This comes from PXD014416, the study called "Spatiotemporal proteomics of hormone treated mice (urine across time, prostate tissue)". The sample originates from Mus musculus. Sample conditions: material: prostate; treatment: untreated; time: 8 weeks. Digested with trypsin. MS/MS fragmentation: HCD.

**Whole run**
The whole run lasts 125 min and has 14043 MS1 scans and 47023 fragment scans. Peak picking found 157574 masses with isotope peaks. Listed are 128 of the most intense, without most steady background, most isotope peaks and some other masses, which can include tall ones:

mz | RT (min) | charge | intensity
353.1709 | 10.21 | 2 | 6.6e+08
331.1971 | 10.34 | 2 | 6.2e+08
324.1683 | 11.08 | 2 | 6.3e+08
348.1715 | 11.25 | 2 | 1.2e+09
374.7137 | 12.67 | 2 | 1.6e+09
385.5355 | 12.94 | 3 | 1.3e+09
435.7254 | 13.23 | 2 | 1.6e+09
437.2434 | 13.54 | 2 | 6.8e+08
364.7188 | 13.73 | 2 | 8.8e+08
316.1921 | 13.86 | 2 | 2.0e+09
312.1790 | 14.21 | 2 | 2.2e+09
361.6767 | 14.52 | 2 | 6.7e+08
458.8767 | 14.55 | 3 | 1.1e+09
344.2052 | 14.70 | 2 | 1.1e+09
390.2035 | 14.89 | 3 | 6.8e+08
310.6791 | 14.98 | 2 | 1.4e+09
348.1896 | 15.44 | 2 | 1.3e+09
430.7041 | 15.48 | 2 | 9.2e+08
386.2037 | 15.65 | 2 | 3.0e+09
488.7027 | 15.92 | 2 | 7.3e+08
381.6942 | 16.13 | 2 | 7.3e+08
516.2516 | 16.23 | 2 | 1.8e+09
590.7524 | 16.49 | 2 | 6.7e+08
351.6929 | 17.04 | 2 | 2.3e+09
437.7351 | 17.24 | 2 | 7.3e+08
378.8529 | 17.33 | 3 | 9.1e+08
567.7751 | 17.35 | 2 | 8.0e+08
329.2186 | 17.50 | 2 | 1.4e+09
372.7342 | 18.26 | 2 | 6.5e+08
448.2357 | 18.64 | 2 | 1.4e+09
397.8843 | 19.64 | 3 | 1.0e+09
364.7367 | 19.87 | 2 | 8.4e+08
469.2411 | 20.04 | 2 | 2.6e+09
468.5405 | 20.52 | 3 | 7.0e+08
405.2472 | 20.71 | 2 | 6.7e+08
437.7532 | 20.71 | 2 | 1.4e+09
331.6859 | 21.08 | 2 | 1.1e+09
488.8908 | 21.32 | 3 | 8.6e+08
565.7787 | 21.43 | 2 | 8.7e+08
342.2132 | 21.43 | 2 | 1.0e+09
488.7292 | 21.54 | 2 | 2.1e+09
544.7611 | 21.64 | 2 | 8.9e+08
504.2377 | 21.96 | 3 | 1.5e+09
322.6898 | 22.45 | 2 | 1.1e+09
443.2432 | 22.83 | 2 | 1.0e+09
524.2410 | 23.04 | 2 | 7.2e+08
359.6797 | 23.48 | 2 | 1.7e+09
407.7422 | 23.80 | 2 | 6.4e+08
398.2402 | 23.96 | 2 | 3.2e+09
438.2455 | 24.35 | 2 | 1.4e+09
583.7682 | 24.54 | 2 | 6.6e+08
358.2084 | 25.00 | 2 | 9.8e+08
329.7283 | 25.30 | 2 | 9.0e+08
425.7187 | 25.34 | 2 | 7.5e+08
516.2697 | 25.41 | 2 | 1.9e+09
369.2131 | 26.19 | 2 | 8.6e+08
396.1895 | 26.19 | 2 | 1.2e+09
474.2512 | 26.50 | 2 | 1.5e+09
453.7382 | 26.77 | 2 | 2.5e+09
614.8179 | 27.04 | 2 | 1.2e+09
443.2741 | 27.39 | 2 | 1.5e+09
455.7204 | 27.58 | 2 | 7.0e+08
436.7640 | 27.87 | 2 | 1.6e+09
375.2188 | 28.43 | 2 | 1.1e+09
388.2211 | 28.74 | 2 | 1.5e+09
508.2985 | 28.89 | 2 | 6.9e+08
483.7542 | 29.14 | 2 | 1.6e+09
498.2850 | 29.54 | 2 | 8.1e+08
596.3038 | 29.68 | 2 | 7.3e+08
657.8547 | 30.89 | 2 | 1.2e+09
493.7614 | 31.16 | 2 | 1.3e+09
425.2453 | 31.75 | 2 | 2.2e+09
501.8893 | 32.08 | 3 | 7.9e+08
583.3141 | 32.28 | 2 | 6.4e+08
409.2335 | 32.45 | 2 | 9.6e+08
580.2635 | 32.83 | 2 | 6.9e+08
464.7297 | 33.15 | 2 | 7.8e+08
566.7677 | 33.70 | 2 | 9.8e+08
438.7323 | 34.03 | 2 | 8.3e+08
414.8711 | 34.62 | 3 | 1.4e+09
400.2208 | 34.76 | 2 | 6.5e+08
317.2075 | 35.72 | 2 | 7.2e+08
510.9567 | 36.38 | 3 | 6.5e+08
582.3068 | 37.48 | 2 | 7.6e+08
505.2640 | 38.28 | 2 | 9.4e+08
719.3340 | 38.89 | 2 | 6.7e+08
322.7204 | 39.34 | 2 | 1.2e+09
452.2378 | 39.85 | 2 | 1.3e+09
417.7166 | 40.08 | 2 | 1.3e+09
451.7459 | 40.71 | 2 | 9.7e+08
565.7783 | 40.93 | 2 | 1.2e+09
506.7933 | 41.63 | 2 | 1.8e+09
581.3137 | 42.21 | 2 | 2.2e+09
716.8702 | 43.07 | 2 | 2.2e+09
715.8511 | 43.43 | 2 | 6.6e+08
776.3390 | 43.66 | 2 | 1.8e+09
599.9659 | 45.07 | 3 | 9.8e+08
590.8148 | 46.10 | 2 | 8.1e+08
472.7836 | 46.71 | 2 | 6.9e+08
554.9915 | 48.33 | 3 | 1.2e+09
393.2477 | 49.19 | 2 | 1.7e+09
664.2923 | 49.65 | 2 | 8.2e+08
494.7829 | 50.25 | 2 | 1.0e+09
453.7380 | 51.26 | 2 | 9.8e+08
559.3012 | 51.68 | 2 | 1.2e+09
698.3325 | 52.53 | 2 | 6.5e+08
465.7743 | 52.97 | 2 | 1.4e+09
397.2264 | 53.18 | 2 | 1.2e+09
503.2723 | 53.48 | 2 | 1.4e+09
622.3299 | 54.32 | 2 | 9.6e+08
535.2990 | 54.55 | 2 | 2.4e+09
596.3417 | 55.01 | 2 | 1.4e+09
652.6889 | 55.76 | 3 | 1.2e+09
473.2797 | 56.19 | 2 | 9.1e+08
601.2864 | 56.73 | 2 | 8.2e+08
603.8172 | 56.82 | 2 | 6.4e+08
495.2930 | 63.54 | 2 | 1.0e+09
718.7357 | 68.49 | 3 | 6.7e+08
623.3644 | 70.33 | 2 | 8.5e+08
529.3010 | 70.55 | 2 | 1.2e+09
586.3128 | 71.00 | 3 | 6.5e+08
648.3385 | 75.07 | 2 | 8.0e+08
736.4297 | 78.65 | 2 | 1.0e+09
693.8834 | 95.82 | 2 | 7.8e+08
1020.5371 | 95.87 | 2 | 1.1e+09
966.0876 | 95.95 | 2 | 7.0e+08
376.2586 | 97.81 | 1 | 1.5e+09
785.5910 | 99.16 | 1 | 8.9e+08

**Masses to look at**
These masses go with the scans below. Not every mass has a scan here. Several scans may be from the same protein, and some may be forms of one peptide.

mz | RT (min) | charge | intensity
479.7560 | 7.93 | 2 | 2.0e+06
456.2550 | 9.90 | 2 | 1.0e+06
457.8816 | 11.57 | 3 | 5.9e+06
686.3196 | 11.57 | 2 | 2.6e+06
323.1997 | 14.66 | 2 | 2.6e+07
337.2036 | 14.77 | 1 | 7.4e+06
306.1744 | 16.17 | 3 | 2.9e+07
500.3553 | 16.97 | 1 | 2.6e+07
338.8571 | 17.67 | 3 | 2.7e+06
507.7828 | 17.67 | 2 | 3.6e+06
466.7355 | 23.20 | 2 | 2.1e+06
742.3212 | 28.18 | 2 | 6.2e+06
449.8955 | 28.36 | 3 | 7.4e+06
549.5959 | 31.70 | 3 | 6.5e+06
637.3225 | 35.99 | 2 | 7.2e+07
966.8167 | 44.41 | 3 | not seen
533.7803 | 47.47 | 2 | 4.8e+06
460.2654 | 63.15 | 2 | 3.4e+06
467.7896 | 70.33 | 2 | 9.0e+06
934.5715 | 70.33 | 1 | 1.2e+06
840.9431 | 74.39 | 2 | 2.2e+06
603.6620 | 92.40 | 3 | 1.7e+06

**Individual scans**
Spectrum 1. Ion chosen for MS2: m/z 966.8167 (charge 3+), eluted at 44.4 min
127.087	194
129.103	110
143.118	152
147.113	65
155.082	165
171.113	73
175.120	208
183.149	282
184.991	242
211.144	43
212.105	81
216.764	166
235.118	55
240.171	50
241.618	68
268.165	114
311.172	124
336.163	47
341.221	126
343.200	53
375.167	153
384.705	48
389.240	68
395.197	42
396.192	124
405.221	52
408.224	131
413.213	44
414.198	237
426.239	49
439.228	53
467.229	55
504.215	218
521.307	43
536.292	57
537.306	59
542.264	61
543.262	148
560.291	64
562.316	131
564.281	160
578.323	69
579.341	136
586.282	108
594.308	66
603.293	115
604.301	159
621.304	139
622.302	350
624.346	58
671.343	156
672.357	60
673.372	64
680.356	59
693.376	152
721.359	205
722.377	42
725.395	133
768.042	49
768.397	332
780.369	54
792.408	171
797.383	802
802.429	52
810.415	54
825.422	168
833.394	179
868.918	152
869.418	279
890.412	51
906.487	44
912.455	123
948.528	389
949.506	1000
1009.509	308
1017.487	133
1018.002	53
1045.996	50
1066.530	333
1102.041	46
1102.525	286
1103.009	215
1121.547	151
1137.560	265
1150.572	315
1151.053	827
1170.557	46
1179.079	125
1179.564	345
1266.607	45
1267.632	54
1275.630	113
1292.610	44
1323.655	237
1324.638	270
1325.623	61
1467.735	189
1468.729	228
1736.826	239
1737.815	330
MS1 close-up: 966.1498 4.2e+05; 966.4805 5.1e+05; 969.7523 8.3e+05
Peak identities:
y1+ +R	175.120
y9++	395.197
y15+	1325.623
y25++	1102.525
y26++ +P	1151.053
y27++ +G	1179.564
b2+ +GL	171.113
b5+ +TGP	426.239
y10-NH3+	869.418
y19-NH3+	1736.826
y19-NH3++	868.918
y27-H2O++	1170.557
y29-H2O++	1275.630
b4-H2O+	311.172
b5-H2O+	408.224
b6-H2O+	521.307
b7-H2O+	578.323
a2+	143.118
int(GPI)	268.165
y19-NH3+ 13C	1737.815
Suggested sequence: GLTGPIGPPGPAGANGEKGEVGPPGPSGSTGAR picked at isotope +2 70%; alternatively GLTGPIGPPGPAGAN[Deamidated]GEKGEVGPPGPSGSTGAR picked at isotope +1 15%; alternatively anything else 15%
A deamidated peptide is hard to tell from a heavier isotope of the unmodified one.
Source protein: Collagen alpha-1(II) chain (Col2a1, P28481)

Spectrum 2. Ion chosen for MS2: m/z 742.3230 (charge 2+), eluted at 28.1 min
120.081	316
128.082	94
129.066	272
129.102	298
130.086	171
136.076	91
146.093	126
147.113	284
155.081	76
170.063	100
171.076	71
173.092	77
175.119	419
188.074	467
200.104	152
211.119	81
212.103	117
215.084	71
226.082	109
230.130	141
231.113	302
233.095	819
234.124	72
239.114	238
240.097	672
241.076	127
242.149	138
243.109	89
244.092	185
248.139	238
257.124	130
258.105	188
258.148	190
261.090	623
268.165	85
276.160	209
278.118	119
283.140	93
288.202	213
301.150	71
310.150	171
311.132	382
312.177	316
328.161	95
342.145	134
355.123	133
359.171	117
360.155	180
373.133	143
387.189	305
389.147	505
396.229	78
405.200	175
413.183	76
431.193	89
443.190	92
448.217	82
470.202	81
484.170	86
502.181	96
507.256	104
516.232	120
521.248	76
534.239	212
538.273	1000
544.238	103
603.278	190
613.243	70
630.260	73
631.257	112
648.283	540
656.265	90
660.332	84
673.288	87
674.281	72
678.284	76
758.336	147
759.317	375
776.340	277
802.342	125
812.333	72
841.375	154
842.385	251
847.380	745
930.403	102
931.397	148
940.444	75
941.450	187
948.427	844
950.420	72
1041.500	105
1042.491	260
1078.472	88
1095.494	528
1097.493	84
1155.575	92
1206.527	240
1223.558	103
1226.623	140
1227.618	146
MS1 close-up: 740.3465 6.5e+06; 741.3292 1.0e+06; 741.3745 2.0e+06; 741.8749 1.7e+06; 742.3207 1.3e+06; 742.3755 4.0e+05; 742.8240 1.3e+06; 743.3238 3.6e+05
Peak identities:
y1+ +K	147.113
y2+ +E	276.160
y3+ +E	405.200
y4+ +E	534.239
y5+ +N	648.283
y6+ +Q	776.340
y7+ +A	847.380
y8+ +T	948.427
y9+ +F	1095.494
y10+ +Q	1223.558
b2+ +ME	261.090
b3+ +Q	389.147
y1-H2O+	129.102
y1-NH3+	130.086
y2-H2O+	258.148
y3-H2O+	387.189
y4-H2O+	516.232
y5-NH3+	631.257
y6-H2O+	758.336
y6-NH3+	759.317
y8-H2O+	930.403
y8-NH3+	931.397
y9-NH3+	1078.472
y10-NH3+	1206.527
y10-H2O++	603.278
a2+	233.095
int(TA-H2O)	155.081
int(TA)	173.092
int(AQ)	200.104
int(NE-H2O)	226.082
int(QN)	243.109
int(NE)	244.092
int(TAQ-H2O)	283.140
int(TAQ)	301.150
int(NEE-H2O)	355.123
int(NEE)	373.133
int(AQNE)	443.190
int(QFTA)	448.217
int(NEEE)	502.181
Imm-F	120.081
Suggested sequence: MEQFTAQNEEEK 99%
Source protein: Synaptopodin-2 (Synpo2, Q91YE8)
Apparently also in the isolation window: QQALTVSTDPEHR (2+, m/z 741.37): y1+ 175.119, b2+ 257.124, y2+ 312.177, b3+ 328.161, y4+ 538.273, y7+ 841.375, y8+ 940.444, y9+ 1041.500

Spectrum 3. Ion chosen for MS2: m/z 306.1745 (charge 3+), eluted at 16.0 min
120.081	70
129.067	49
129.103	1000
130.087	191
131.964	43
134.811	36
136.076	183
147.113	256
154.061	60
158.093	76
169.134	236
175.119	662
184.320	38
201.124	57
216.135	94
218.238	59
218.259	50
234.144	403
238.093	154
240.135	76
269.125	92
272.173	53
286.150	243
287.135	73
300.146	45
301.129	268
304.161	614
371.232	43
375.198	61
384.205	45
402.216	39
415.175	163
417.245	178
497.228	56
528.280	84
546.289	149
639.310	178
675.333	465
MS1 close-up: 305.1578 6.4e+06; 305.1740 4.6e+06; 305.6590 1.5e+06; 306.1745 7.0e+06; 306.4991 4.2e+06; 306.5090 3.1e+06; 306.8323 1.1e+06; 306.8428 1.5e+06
Peak identities:
y1+ +R	175.119
y2+ +E	304.161
y3+ +I	417.245
y4+ +E	546.289
y5+ +E	675.333
b3+ +KIE	371.232
y1-NH3+	158.093
y2-H2O+	286.150
y2-NH3+	287.135
y4-H2O+	528.280
Suggested sequence: KIEEIER 75%; alternatively LKEEIER 25%
Source protein: a variant or close relative of Chromodomain-helicase-DNA-binding protein 4 (Chd4, Q6PDQ2), if the peptide is right

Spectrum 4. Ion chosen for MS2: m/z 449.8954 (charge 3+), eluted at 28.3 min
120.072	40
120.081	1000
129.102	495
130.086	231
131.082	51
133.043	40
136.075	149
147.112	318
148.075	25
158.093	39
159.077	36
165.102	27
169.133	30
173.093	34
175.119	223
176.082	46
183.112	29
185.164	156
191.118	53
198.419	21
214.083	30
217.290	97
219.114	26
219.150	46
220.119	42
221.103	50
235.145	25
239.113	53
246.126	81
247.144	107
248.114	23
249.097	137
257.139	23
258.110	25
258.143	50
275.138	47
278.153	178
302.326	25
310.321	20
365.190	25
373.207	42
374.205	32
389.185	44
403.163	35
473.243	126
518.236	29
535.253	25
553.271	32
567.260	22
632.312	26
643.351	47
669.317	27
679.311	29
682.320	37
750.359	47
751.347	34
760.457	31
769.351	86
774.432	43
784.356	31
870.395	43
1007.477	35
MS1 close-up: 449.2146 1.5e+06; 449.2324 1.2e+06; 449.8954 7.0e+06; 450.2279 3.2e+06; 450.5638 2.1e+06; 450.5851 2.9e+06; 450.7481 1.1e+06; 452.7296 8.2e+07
Peak identities:
y1+ +K	147.112
y2+ +M	278.153
y4+ +QE	535.253
y5+ +F	682.320
y6+ +S	769.351
y7+ +T	870.395
y1-H2O+	129.102
y1-NH3+	130.086
y3-H2O+	389.185
y6-H2O+	751.347
a2+	185.164
int(HT-H2O)	221.103
int(HT)	239.113
int(QE)	258.110
int(VQH)	365.190
Imm-F	120.081
Suggested sequence: IVQHTSFQEMK 99%
Source protein: a variant or close relative of Sulfotransferase 1E1 (Sult1e1, P49891)

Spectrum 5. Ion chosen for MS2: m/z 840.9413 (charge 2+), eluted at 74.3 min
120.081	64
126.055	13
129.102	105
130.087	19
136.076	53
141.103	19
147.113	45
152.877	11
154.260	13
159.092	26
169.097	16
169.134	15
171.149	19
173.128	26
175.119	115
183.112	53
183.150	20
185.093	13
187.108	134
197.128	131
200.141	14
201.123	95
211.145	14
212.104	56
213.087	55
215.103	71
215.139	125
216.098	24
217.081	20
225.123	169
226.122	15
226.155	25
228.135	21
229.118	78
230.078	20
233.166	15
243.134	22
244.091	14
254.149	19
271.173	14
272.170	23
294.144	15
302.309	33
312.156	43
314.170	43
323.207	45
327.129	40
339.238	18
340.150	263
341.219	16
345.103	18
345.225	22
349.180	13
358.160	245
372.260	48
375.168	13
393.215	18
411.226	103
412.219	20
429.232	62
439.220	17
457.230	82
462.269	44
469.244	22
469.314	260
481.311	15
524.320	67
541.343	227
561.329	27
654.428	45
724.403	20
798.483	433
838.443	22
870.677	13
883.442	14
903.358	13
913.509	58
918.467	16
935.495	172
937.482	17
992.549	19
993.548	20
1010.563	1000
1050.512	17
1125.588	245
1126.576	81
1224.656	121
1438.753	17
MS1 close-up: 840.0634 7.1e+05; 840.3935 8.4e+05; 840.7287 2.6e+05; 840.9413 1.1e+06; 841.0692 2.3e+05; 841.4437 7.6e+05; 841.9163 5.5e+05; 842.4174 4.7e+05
Peak identities:
y1+ +R	175.119
y3+ +GL	345.225
y5+ +PV	541.343
y6+ +I	654.428
y8+ +GS	798.483
y9+ +D	913.509
y10+ +P	1010.563
y11+ +D	1125.588
y12+ +V	1224.656
y14+ +DV	1438.753
b2+ +EL	243.134
b3+ +D	358.160
b4+ +V	457.230
y2-NH3+	271.173
y5-NH3+	524.320
y10-H2O+	992.549
b2-H2O+	225.123
b3-H2O+	340.150
b4-H2O+	439.220
a2+	215.139
a4+	429.232
int(PV-CO)	169.134
int(SI-CO)	173.128
int(SI-H2O)	183.112
int(IP-CO)	183.150
int(DP-CO)	185.093
int(DV-CO)	187.108
int(PV)	197.128
int(SI)	201.123
int(IP)	211.145
int(DP)	213.087
int(DV)	215.103
int(LD)	229.118
int(PVG)	254.149
int(VDP)	312.156
int(DVV)	314.170
int(VVDP)	411.226
y10-H2O+ 13C	993.548
Suggested sequence: ELDVVDPDGSIPVGLR 99%
Source protein: Leiomodin-1 (Lmod1, Q8BVA4)
Apparently also in the isolation window: TDLNPDNLQGGDDLDPNYVLSSR (3+, m/z 840.06): b2+ 217.081, y3+ 349.180, y4+ 462.269, y6+ 724.403, y7+ 838.443, y8+ 935.495

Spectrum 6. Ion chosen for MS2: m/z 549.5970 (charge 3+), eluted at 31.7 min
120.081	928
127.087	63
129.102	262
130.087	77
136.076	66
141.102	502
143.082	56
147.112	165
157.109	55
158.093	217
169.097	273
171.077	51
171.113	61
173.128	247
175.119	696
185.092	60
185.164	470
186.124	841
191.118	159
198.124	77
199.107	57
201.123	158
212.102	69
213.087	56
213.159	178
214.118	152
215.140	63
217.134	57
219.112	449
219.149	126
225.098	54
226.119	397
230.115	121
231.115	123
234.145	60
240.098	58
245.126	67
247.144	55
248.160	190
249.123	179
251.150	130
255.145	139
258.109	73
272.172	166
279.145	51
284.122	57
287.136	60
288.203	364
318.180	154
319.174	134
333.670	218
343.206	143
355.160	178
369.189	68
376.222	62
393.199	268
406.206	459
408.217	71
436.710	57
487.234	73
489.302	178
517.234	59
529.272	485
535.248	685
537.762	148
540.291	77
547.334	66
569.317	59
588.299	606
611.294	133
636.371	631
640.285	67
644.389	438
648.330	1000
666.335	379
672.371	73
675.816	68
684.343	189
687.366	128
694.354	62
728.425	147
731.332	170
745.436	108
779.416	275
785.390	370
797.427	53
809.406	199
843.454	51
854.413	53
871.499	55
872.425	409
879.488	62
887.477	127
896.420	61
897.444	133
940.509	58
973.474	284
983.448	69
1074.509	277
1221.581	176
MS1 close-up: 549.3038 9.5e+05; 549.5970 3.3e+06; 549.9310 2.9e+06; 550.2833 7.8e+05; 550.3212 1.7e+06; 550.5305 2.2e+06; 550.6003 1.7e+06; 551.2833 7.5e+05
Peak identities:
y1+ +R	175.119
y3+ +GS	319.174
y4+ +S	406.206
y5+ +E	535.248
y6+ +L	648.330
y7+ +H	785.390
y7++	393.199
y8+ +S	872.425
y8++	436.710
y9+ +T	973.474
y9++	487.234
y10+ +T	1074.509
y10++	537.762
y11+ +F	1221.581
y11++	611.294
y12++ +E	675.816
b2+ +AP	169.097
y1-H2O+	157.109
y1-NH3+	158.093
y2-NH3+	245.126
y5-H2O+	517.234
y8-H2O+	854.413
y13-NH3++	731.332
b3-H2O+	279.145
a2+	141.102
int(PQE)	355.160
Imm-F	120.081
Suggested sequence: APQEFTTSHLESGSR 99%
Source protein: ADP-dependent glucokinase (Adpgk, Q8VDL4)
Apparently also in the isolation window: FAVLHGEAPR (2+, m/z 548.80): b2+ 219.112, y2+ 272.172, b3+ 318.180, y3+ 343.206, y5+ 529.272, y6+ 666.335, y7+ 779.416

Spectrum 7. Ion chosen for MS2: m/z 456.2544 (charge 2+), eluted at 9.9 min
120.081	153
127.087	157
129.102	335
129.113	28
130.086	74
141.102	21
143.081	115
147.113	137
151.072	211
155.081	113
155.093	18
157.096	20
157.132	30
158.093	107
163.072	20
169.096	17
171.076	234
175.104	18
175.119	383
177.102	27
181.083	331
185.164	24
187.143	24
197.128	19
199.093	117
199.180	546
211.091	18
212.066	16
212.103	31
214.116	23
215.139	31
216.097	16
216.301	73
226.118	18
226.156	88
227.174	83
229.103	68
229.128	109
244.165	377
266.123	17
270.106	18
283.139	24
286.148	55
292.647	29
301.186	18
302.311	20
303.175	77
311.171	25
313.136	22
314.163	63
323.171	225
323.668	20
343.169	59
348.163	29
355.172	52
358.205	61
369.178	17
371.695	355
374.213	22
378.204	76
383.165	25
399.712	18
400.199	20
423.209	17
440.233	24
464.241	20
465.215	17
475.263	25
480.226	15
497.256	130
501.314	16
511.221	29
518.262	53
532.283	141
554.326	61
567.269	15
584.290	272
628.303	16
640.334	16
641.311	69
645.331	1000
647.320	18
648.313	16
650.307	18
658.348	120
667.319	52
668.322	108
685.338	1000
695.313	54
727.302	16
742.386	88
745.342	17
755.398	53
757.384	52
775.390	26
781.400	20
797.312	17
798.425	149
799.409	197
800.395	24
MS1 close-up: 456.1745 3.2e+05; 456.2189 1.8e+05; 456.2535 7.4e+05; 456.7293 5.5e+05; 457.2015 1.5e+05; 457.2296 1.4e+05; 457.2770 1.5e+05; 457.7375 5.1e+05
Peak identities:
y1+ +R	175.119
y2+ +Q	303.175
y3+ +H	440.233
y4+ +G	497.256
y5+ +S	584.290
y5++	292.647
y6+ +T	685.338
y6++	343.169
y7+ +I	798.425
y7++	399.712
b2+ +II	227.174
y1-NH3+	158.093
y2-NH3+	286.148
y3-NH3+	423.209
y4-NH3+	480.226
y5-NH3+	567.269
y6-H2O+	667.319
y7-NH3+	781.400
a2+	199.180
int(TSGH)	383.165
Imm-R	129.113
Suggested sequence: IITSGHQR 99%
Source protein: Protein HID1 (Hid1, Q8R1F6)

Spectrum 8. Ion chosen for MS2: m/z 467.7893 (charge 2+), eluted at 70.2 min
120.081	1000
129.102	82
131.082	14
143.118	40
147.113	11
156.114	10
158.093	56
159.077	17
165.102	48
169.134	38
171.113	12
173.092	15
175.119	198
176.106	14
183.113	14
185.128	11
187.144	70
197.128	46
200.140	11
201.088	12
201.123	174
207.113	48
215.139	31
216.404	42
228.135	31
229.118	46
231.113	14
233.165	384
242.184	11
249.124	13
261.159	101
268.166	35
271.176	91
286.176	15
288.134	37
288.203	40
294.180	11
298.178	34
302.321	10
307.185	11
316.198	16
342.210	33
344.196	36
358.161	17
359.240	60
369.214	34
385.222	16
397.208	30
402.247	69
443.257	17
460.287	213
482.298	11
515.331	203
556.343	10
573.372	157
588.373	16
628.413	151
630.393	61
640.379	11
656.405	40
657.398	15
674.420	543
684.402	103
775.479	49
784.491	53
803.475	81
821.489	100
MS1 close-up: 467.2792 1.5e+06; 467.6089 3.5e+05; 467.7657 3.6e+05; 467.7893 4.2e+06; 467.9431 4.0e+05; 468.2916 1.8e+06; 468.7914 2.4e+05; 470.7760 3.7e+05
Peak identities:
y1+ +R	175.119
y2+ +L	288.203
y3+ +A	359.240
y4+ +T	460.287
y5+ +L	573.372
y6+ +T	674.420
y7+ +F	821.489
b2+ +LF	261.159
y1-NH3+	158.093
y2-NH3+	271.176
y3-NH3+	342.210
y4-NH3+	443.257
y5-NH3+	556.343
y6-H2O+	656.405
y6-NH3+	657.398
y7-H2O+	803.475
y7-H2O++	402.247
b3-H2O+	344.196
a2+	233.165
int(TA)	173.092
int(AL)	185.128
int(TL-CO)	187.144
int(TL-H2O)	197.128
int(TL)	215.139
int(FT-H2O)	231.113
int(FT)	249.124
int(LTA-H2O)	268.166
int(LTA)	286.176
Imm-F	120.081
Suggested sequence: LFTLTALR 99%
Source protein: Glutamine--tRNA ligase (Qars1, Q8BML9)

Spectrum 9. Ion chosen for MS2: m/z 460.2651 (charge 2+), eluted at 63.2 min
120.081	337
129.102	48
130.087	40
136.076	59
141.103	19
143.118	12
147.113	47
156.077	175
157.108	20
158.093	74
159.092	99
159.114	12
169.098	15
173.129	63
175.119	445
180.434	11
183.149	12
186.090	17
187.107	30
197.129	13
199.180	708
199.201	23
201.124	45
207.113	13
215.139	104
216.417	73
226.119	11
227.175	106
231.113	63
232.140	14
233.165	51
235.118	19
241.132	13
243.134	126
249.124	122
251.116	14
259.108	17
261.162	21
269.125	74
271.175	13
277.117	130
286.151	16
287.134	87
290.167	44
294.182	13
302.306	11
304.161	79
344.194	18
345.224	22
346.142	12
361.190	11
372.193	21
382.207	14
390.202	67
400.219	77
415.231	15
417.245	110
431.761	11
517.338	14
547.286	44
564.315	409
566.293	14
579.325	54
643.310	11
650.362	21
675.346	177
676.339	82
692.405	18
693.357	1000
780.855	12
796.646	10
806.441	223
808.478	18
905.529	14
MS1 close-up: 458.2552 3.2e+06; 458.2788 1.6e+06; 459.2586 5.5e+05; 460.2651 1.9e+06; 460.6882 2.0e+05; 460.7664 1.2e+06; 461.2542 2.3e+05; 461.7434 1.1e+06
Peak identities:
y1+ +R	175.119
y2+ +E	304.161
y3+ +L	417.245
y4+ +F	564.315
y5+ +E	693.357
y6+ +I	806.441
b2+ +LI	227.175
y1-H2O+	157.108
y1-NH3+	158.093
y2-H2O+	286.151
y2-NH3+	287.134
y3-NH3+	400.219
y4-NH3+	547.286
y5-H2O+	675.346
a2+	199.180
int(IE-CO)	215.139
int(FL-CO)	233.165
int(IE)	243.134
int(EF-CO)	249.124
int(EF-H2O)	259.108
int(FL)	261.162
int(EF)	277.117
int(IEF-H2O)	372.193
int(IEF)	390.202
Imm-F	120.081
Suggested sequence: LIEFLER 99%
Source protein: Sulfotransferase 1E1 (Sult1e1, P49891)

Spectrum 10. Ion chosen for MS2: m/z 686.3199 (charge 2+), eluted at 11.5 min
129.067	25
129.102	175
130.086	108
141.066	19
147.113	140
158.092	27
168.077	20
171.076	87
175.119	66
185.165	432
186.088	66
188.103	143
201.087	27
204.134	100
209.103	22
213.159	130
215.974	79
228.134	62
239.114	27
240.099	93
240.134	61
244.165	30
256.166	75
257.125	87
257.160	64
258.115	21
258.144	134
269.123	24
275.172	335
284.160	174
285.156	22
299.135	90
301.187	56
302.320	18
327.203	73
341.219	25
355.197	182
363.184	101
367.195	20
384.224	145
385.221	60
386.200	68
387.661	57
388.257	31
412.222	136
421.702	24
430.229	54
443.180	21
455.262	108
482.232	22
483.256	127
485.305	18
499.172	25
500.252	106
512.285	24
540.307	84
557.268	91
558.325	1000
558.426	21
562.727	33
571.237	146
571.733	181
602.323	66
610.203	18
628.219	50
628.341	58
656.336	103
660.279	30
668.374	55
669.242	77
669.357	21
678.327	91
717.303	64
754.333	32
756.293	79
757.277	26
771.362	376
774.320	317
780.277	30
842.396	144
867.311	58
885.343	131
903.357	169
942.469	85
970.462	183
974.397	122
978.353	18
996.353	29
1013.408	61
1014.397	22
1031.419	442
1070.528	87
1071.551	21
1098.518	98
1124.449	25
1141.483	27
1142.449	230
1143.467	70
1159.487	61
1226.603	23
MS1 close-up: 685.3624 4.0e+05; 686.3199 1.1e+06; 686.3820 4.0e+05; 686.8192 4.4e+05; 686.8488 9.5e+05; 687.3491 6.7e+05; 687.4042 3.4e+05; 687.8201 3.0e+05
Peak identities:
y1+ +K	147.113
y3+ +SE	363.184
y4+ +H	500.252
y5+ +C[Carbamidomethyl]	660.279
y6+ +G	717.303
y7+ +G	774.320
y7++	387.661
y8+ +E	903.357
y9+ +A	974.397
y10+ +G	1031.419
y11+ +Q	1159.487
b2+ +LV	213.159
b3+ +Q	341.219
y1-H2O+	129.102
y1-NH3+	130.086
y2-H2O+	258.144
y4-H2O+	482.232
y8-H2O+	885.343
y8-H2O++	443.180
y10-H2O+	1013.408
y10-NH3+	1014.397
y11-H2O+	1141.483
y11-NH3+	1142.449
y11-H2O++	571.237
y11-NH3++	571.733
a2+	185.165
int(QGA)	257.125
int(VQG)	285.156
Suggested sequence: LVQGAEGGC[Carbamidomethyl]HSEK 99%
Source protein: Protein HID1 (Hid1, Q8R1F6)
Apparently also in the isolation window: REEAAVDAQQQK (2+, m/z 686.85): y2+ 275.172, b5+ 557.268, y5+ 602.323, b6+ 656.336, b7+ 771.362, b8+ 842.396, b9+ 970.462, b10+ 1098.518

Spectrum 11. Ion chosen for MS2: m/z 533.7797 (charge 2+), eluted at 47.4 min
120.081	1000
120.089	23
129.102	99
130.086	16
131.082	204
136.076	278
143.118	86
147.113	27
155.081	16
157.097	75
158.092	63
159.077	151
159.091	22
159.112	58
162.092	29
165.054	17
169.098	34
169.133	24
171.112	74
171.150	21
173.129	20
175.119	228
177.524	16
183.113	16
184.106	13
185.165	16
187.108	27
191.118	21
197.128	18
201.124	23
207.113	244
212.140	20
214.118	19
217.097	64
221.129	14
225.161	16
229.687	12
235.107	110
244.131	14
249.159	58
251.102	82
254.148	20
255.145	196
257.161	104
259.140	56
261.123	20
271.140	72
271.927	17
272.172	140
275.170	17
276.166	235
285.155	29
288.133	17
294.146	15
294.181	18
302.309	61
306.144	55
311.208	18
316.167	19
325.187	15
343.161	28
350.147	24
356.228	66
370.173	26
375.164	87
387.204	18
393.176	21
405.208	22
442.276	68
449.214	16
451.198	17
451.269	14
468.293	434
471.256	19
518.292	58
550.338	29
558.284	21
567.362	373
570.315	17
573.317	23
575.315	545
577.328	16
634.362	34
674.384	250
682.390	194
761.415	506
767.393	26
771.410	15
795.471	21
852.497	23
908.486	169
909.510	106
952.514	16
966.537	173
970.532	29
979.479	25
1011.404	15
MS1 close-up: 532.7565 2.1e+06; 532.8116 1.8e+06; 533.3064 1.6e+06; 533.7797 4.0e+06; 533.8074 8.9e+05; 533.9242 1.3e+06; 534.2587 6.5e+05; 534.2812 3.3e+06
Peak identities:
y1+ +R	175.119
y2+ +T	276.166
y3+ +E	405.208
y4+ +L	518.292
y5+ +G	575.315
y6+ +V	674.384
y7+ +S	761.415
y8+ +F	908.486
b2+ +SA	159.077
b3+ +F	306.144
b4+ +S	393.176
y1-NH3+	158.092
y2-NH3+	259.140
y3-H2O+	387.204
y5-NH3+	558.284
b3-H2O+	288.133
b4-H2O+	375.164
a2+	131.082
int(GL-CO)	143.118
int(SV-CO)	159.112
int(SV-H2O)	169.098
int(GL)	171.112
int(SV)	187.108
int(FS-CO)	207.113
int(FS-H2O)	217.097
int(FS)	235.107
int(SVG)	244.131
Imm-F	120.081
Suggested sequence: SAFSVGLETR 99%
Source protein: Adiponectin (Adipoq, Q60994)
Apparently also in the isolation window: VGGGIDVPVPR (2+, m/z 533.31): b2+ 157.097, b3+ 214.118, b4+ 271.140, y2+ 272.172, y4+ 468.293, y5+ 567.362, y6+ 682.390, y7+ 795.471, y8+ 852.497, y9+ 909.510, y10+ 966.537

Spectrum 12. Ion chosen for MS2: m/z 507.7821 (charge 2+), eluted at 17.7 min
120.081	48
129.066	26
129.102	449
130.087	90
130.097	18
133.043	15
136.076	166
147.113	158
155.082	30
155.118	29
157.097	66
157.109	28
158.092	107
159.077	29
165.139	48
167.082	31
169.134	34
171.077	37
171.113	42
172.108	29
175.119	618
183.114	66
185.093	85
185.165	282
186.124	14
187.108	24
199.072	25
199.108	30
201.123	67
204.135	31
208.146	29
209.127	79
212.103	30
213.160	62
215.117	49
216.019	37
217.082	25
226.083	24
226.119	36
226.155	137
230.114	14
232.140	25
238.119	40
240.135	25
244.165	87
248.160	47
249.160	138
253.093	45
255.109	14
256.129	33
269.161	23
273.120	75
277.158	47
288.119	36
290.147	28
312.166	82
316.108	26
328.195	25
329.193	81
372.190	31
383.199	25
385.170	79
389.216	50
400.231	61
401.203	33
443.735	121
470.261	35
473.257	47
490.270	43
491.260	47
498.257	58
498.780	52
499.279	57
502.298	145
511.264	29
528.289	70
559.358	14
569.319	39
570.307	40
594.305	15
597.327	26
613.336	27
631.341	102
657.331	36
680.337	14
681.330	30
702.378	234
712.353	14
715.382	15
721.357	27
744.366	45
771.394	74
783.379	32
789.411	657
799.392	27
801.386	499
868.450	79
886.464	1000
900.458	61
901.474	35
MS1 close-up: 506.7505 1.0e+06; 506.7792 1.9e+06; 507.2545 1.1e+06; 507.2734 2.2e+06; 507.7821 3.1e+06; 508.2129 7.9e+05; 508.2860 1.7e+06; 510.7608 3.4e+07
Peak identities:
y1+ +R	175.119
y2+ +D	290.147
y3+ +V	389.216
y4+ +L	502.298
y5+ +E	631.341
y6+ +A	702.378
y7+ +S	789.411
y8+ +P	886.464
y8++	443.735
b2+ +KP	226.155
y1-H2O+	157.109
y1-NH3+	158.092
y2-NH3+	273.120
y3-NH3+	372.190
y5-H2O+	613.336
y7-H2O+	771.394
y8-H2O+	868.450
b2-H2O+	208.146
b2-NH3+	209.127
p-H2O++	498.780
int(PS-CO)	157.097
int(SA)	159.077
int(PS-H2O)	167.082
int(PS)	185.093
int(PSA-H2O)	238.119
int(PSA)	256.129
int(SAE)	288.119
int(PSAE)	385.170
int(SAEL)	401.203
int(PSAEL)	498.257
int(PSAELV)	597.327
p-H2O++ 13C	499.279
Suggested sequence: KPSAELVDR 99%
Source protein: Sulfotransferase 1E1 (Sult1e1, P49891)
Apparently also in the isolation window: LVGSEQAPGR (2+, m/z 507.27): b2+ 213.160, y2+ 232.140, y3+ 329.193, y4+ 400.231, y5+ 528.289, y6+ 657.331, y7+ 744.366, y8+ 801.386, y9+ 900.458

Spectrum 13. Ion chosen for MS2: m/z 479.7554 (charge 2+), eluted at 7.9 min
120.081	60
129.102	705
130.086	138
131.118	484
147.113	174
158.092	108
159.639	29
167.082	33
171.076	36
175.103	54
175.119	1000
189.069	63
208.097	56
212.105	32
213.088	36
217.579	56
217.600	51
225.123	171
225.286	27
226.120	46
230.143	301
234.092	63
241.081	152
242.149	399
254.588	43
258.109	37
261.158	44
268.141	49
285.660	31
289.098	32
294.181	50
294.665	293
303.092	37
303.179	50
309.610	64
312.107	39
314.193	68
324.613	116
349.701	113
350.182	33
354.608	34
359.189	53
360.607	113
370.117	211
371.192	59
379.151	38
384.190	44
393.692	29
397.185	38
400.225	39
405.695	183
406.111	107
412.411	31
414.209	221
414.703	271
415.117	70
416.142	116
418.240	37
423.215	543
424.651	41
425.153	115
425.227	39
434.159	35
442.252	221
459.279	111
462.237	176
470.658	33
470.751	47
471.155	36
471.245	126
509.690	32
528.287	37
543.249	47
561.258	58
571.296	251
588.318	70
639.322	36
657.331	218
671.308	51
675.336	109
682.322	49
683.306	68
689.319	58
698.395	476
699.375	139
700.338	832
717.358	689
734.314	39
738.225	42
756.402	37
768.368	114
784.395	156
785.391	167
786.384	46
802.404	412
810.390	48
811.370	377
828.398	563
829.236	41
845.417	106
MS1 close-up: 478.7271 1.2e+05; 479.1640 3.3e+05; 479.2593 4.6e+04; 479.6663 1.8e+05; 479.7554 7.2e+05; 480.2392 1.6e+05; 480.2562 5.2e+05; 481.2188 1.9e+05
Peak identities:
y1+ +R	175.119
y3+ +QR	459.279
y4+ +E	588.318
y4++	294.665
y5+ +E	717.358
y5++	359.189
y6+ +Q	845.417
y6++	423.215
b2+ +IQ	242.149
b3+ +E	371.192
b6+ +EQR	784.395
y1-NH3+	158.092
y2-NH3+	314.193
y3-NH3+	442.252
y4-NH3+	571.296
y4-H2O++	285.660
y5-NH3+	700.338
y5-H2O++	350.182
y6-NH3+	828.398
y6-H2O++	414.209
y6-NH3++	414.703
b2-NH3+	225.123
b6-NH3++	384.190
a6+	756.402
p-H2O++	470.751
p-NH3++	471.245
int(QE)	258.109
int(EEQR)	543.249
Suggested sequence: IQEEQRR 75%; alternatively anything else 25%

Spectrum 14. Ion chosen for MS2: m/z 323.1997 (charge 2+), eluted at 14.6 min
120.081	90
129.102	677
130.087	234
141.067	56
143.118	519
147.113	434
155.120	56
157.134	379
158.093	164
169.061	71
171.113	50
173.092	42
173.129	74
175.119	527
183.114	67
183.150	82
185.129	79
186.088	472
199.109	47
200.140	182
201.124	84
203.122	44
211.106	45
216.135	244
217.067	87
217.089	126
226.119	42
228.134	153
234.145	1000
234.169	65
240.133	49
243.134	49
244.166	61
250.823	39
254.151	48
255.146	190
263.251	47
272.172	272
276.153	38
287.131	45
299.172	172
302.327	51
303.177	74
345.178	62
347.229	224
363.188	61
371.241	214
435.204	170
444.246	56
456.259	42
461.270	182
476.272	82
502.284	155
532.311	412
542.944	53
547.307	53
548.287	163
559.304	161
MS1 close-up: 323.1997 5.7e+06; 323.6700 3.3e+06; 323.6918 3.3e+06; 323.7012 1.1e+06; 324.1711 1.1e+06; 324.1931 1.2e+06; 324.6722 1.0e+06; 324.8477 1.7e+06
Peak identities:
y1+ +K	147.113
y2+ +S	234.145
y3+ +I	347.229
y6+ +GAG	532.311
b2+ +LG	171.113
b4+ +AG	299.172
y1-H2O+	129.102
y1-NH3+	130.087
y2-H2O+	216.135
a2+	143.118
int(GAG)	186.088
Suggested sequence: LGAGISK 80%; alternatively LAGSGLK 10%
The evidence is split between these peptides.
Source protein: RAS protein activator like-3 (Rasal3, Q8C2K5), if the peptide is right

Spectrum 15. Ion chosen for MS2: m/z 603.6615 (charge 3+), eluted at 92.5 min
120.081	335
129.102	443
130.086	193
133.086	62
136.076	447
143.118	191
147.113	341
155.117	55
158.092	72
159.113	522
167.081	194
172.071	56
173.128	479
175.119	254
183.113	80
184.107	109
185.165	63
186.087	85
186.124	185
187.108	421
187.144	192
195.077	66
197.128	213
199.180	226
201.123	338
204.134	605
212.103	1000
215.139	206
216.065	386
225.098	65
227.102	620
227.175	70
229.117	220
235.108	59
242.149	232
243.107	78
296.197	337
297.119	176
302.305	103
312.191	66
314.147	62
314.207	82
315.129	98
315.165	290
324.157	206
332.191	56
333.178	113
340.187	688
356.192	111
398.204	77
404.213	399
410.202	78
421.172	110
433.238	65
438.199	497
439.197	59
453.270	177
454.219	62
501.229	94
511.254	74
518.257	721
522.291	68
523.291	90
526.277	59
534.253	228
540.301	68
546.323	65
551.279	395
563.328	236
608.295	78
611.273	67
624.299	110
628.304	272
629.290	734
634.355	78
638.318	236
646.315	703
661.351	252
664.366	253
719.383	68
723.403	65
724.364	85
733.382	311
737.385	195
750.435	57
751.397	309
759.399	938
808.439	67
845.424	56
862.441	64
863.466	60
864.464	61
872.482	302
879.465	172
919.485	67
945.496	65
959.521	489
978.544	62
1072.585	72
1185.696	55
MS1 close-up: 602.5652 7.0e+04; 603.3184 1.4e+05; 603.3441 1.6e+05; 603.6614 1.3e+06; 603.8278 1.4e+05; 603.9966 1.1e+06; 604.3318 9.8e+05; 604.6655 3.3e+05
Peak identities:
y1+ +K	147.113
y2+ +G	204.134
y3+ +E	333.178
y4+ +A	404.213
y5+ +N	518.257
y6+ +Q	646.315
y7+ +L	759.399
y8+ +L	872.482
y9+ +S	959.521
y11+ +LL	1185.696
b2+ +VS	187.108
b4+ +PN	398.204
b6+ +PE	624.299
b7+ +L	737.385
y1-H2O+	129.102
y1-NH3+	130.086
y2-H2O+	186.124
y3-H2O+	315.165
y5-NH3+	501.229
y6-H2O+	628.304
y6-NH3+	629.290
b7-H2O+	719.383
b9-H2O+	919.485
a2+	159.113
int(LLS-H2O)	296.197
int(NAE-H2O)	297.119
int(QNA)	314.147
int(LLS)	314.207
int(NAE)	315.129
int(PEL)	340.187
int(LQN)	356.192
int(PNPE)	438.199
int(PELL)	453.270
int(PELLS)	540.301
int(PNPEL)	551.279
int(PNPELL)	664.366
Suggested sequence: VSPNPELLSLLQNAEGK 99%
Source protein: Synaptopodin-2 (Synpo2, Q91YE8)

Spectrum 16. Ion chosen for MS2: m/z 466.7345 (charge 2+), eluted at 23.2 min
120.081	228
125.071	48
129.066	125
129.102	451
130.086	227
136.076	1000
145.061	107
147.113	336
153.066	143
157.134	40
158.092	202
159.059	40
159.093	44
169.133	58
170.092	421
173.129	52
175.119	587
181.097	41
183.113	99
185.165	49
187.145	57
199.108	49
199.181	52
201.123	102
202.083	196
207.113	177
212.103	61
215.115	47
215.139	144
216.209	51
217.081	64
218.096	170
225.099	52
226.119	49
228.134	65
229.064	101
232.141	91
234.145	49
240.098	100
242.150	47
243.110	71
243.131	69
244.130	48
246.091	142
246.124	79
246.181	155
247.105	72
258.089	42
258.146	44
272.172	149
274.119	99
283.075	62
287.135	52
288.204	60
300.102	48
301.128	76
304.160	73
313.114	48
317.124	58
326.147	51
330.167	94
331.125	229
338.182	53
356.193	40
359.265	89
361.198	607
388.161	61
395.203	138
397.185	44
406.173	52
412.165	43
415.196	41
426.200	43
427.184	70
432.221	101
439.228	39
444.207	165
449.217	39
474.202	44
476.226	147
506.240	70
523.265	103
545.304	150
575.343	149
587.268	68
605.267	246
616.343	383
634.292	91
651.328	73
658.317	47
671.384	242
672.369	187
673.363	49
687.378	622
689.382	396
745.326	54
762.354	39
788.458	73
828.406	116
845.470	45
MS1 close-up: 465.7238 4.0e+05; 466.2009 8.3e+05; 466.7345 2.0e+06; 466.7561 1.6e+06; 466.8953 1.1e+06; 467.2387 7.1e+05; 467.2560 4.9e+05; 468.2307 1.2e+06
Peak identities:
y1+ +R	175.119
y2+ +E	304.160
y3+ +Q	432.221
y4+ +L	545.304
y5+ +A	616.343
y6+ +A	687.378
b2+ +NM	246.091
b3+ +A	317.124
b4+ +A	388.161
y1-NH3+	158.092
y2-NH3+	287.135
y3-NH3+	415.196
b2-NH3+	229.064
b3-NH3+	300.102
a2+	218.096
Suggested sequence: NMAALQER 99%
Source protein: GRIP1-associated protein 1 (Gripap1, Q8VD04)

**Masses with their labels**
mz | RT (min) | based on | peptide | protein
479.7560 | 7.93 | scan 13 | IQEEQRR (uncertain) | -
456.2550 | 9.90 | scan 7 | IITSGHQR | Hid1
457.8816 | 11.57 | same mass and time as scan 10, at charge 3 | LVQGAEGGC[Carbamidomethyl]HSEK | Hid1
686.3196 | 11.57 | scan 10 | LVQGAEGGC[Carbamidomethyl]HSEK | Hid1
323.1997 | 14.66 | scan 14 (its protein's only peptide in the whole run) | LGAGISK (uncertain) | Rasal3, if the peptide is right (rests on one peptide)
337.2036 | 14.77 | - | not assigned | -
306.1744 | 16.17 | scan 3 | KIEEIER (uncertain) | a variant or close relative of Chd4, if the peptide is right
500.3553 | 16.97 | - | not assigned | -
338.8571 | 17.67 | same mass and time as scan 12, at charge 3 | KPSAELVDR | Sult1e1
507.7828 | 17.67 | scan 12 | KPSAELVDR | Sult1e1
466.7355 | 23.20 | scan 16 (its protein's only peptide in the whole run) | NMAALQER | Gripap1 (rests on one peptide)
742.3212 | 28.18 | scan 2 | MEQFTAQNEEEK | Synpo2
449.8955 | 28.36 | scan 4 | IVQHTSFQEMK | a variant or close relative of Sult1e1
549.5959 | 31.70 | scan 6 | APQEFTTSHLESGSR | Adpgk
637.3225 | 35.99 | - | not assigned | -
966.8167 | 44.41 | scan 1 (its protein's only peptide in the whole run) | GLTGPIGPPGPAGANGEKGEVGPPGPSGSTGAR picked at isotope +2 (uncertain) | Col2a1 (rests on one peptide)
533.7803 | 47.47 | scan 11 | SAFSVGLETR | Adipoq
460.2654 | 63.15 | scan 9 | LIEFLER | Sult1e1
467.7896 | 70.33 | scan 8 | LFTLTALR | Qars1
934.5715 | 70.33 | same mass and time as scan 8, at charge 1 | LFTLTALR | Qars1
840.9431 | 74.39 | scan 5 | ELDVVDPDGSIPVGLR | Lmod1
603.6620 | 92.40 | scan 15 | VSPNPELLSLLQNAEGK | Synpo2

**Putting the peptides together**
- Scans 2 and 15: 2 peptides of Synaptopodin-2 (Synpo2, Q91YE8). These scans cover residues 495-506 and 696-712 of its 1087 residues.
- Scans 4, 9 and 12: 3 peptides of Sulfotransferase 1E1 (Sult1e1, P49891) or of its close relatives.
- Scans 7 and 10: 2 peptides of Protein HID1 (Hid1, Q8R1F6). These scans cover residues 77-89 and 469-476 of its 788 residues.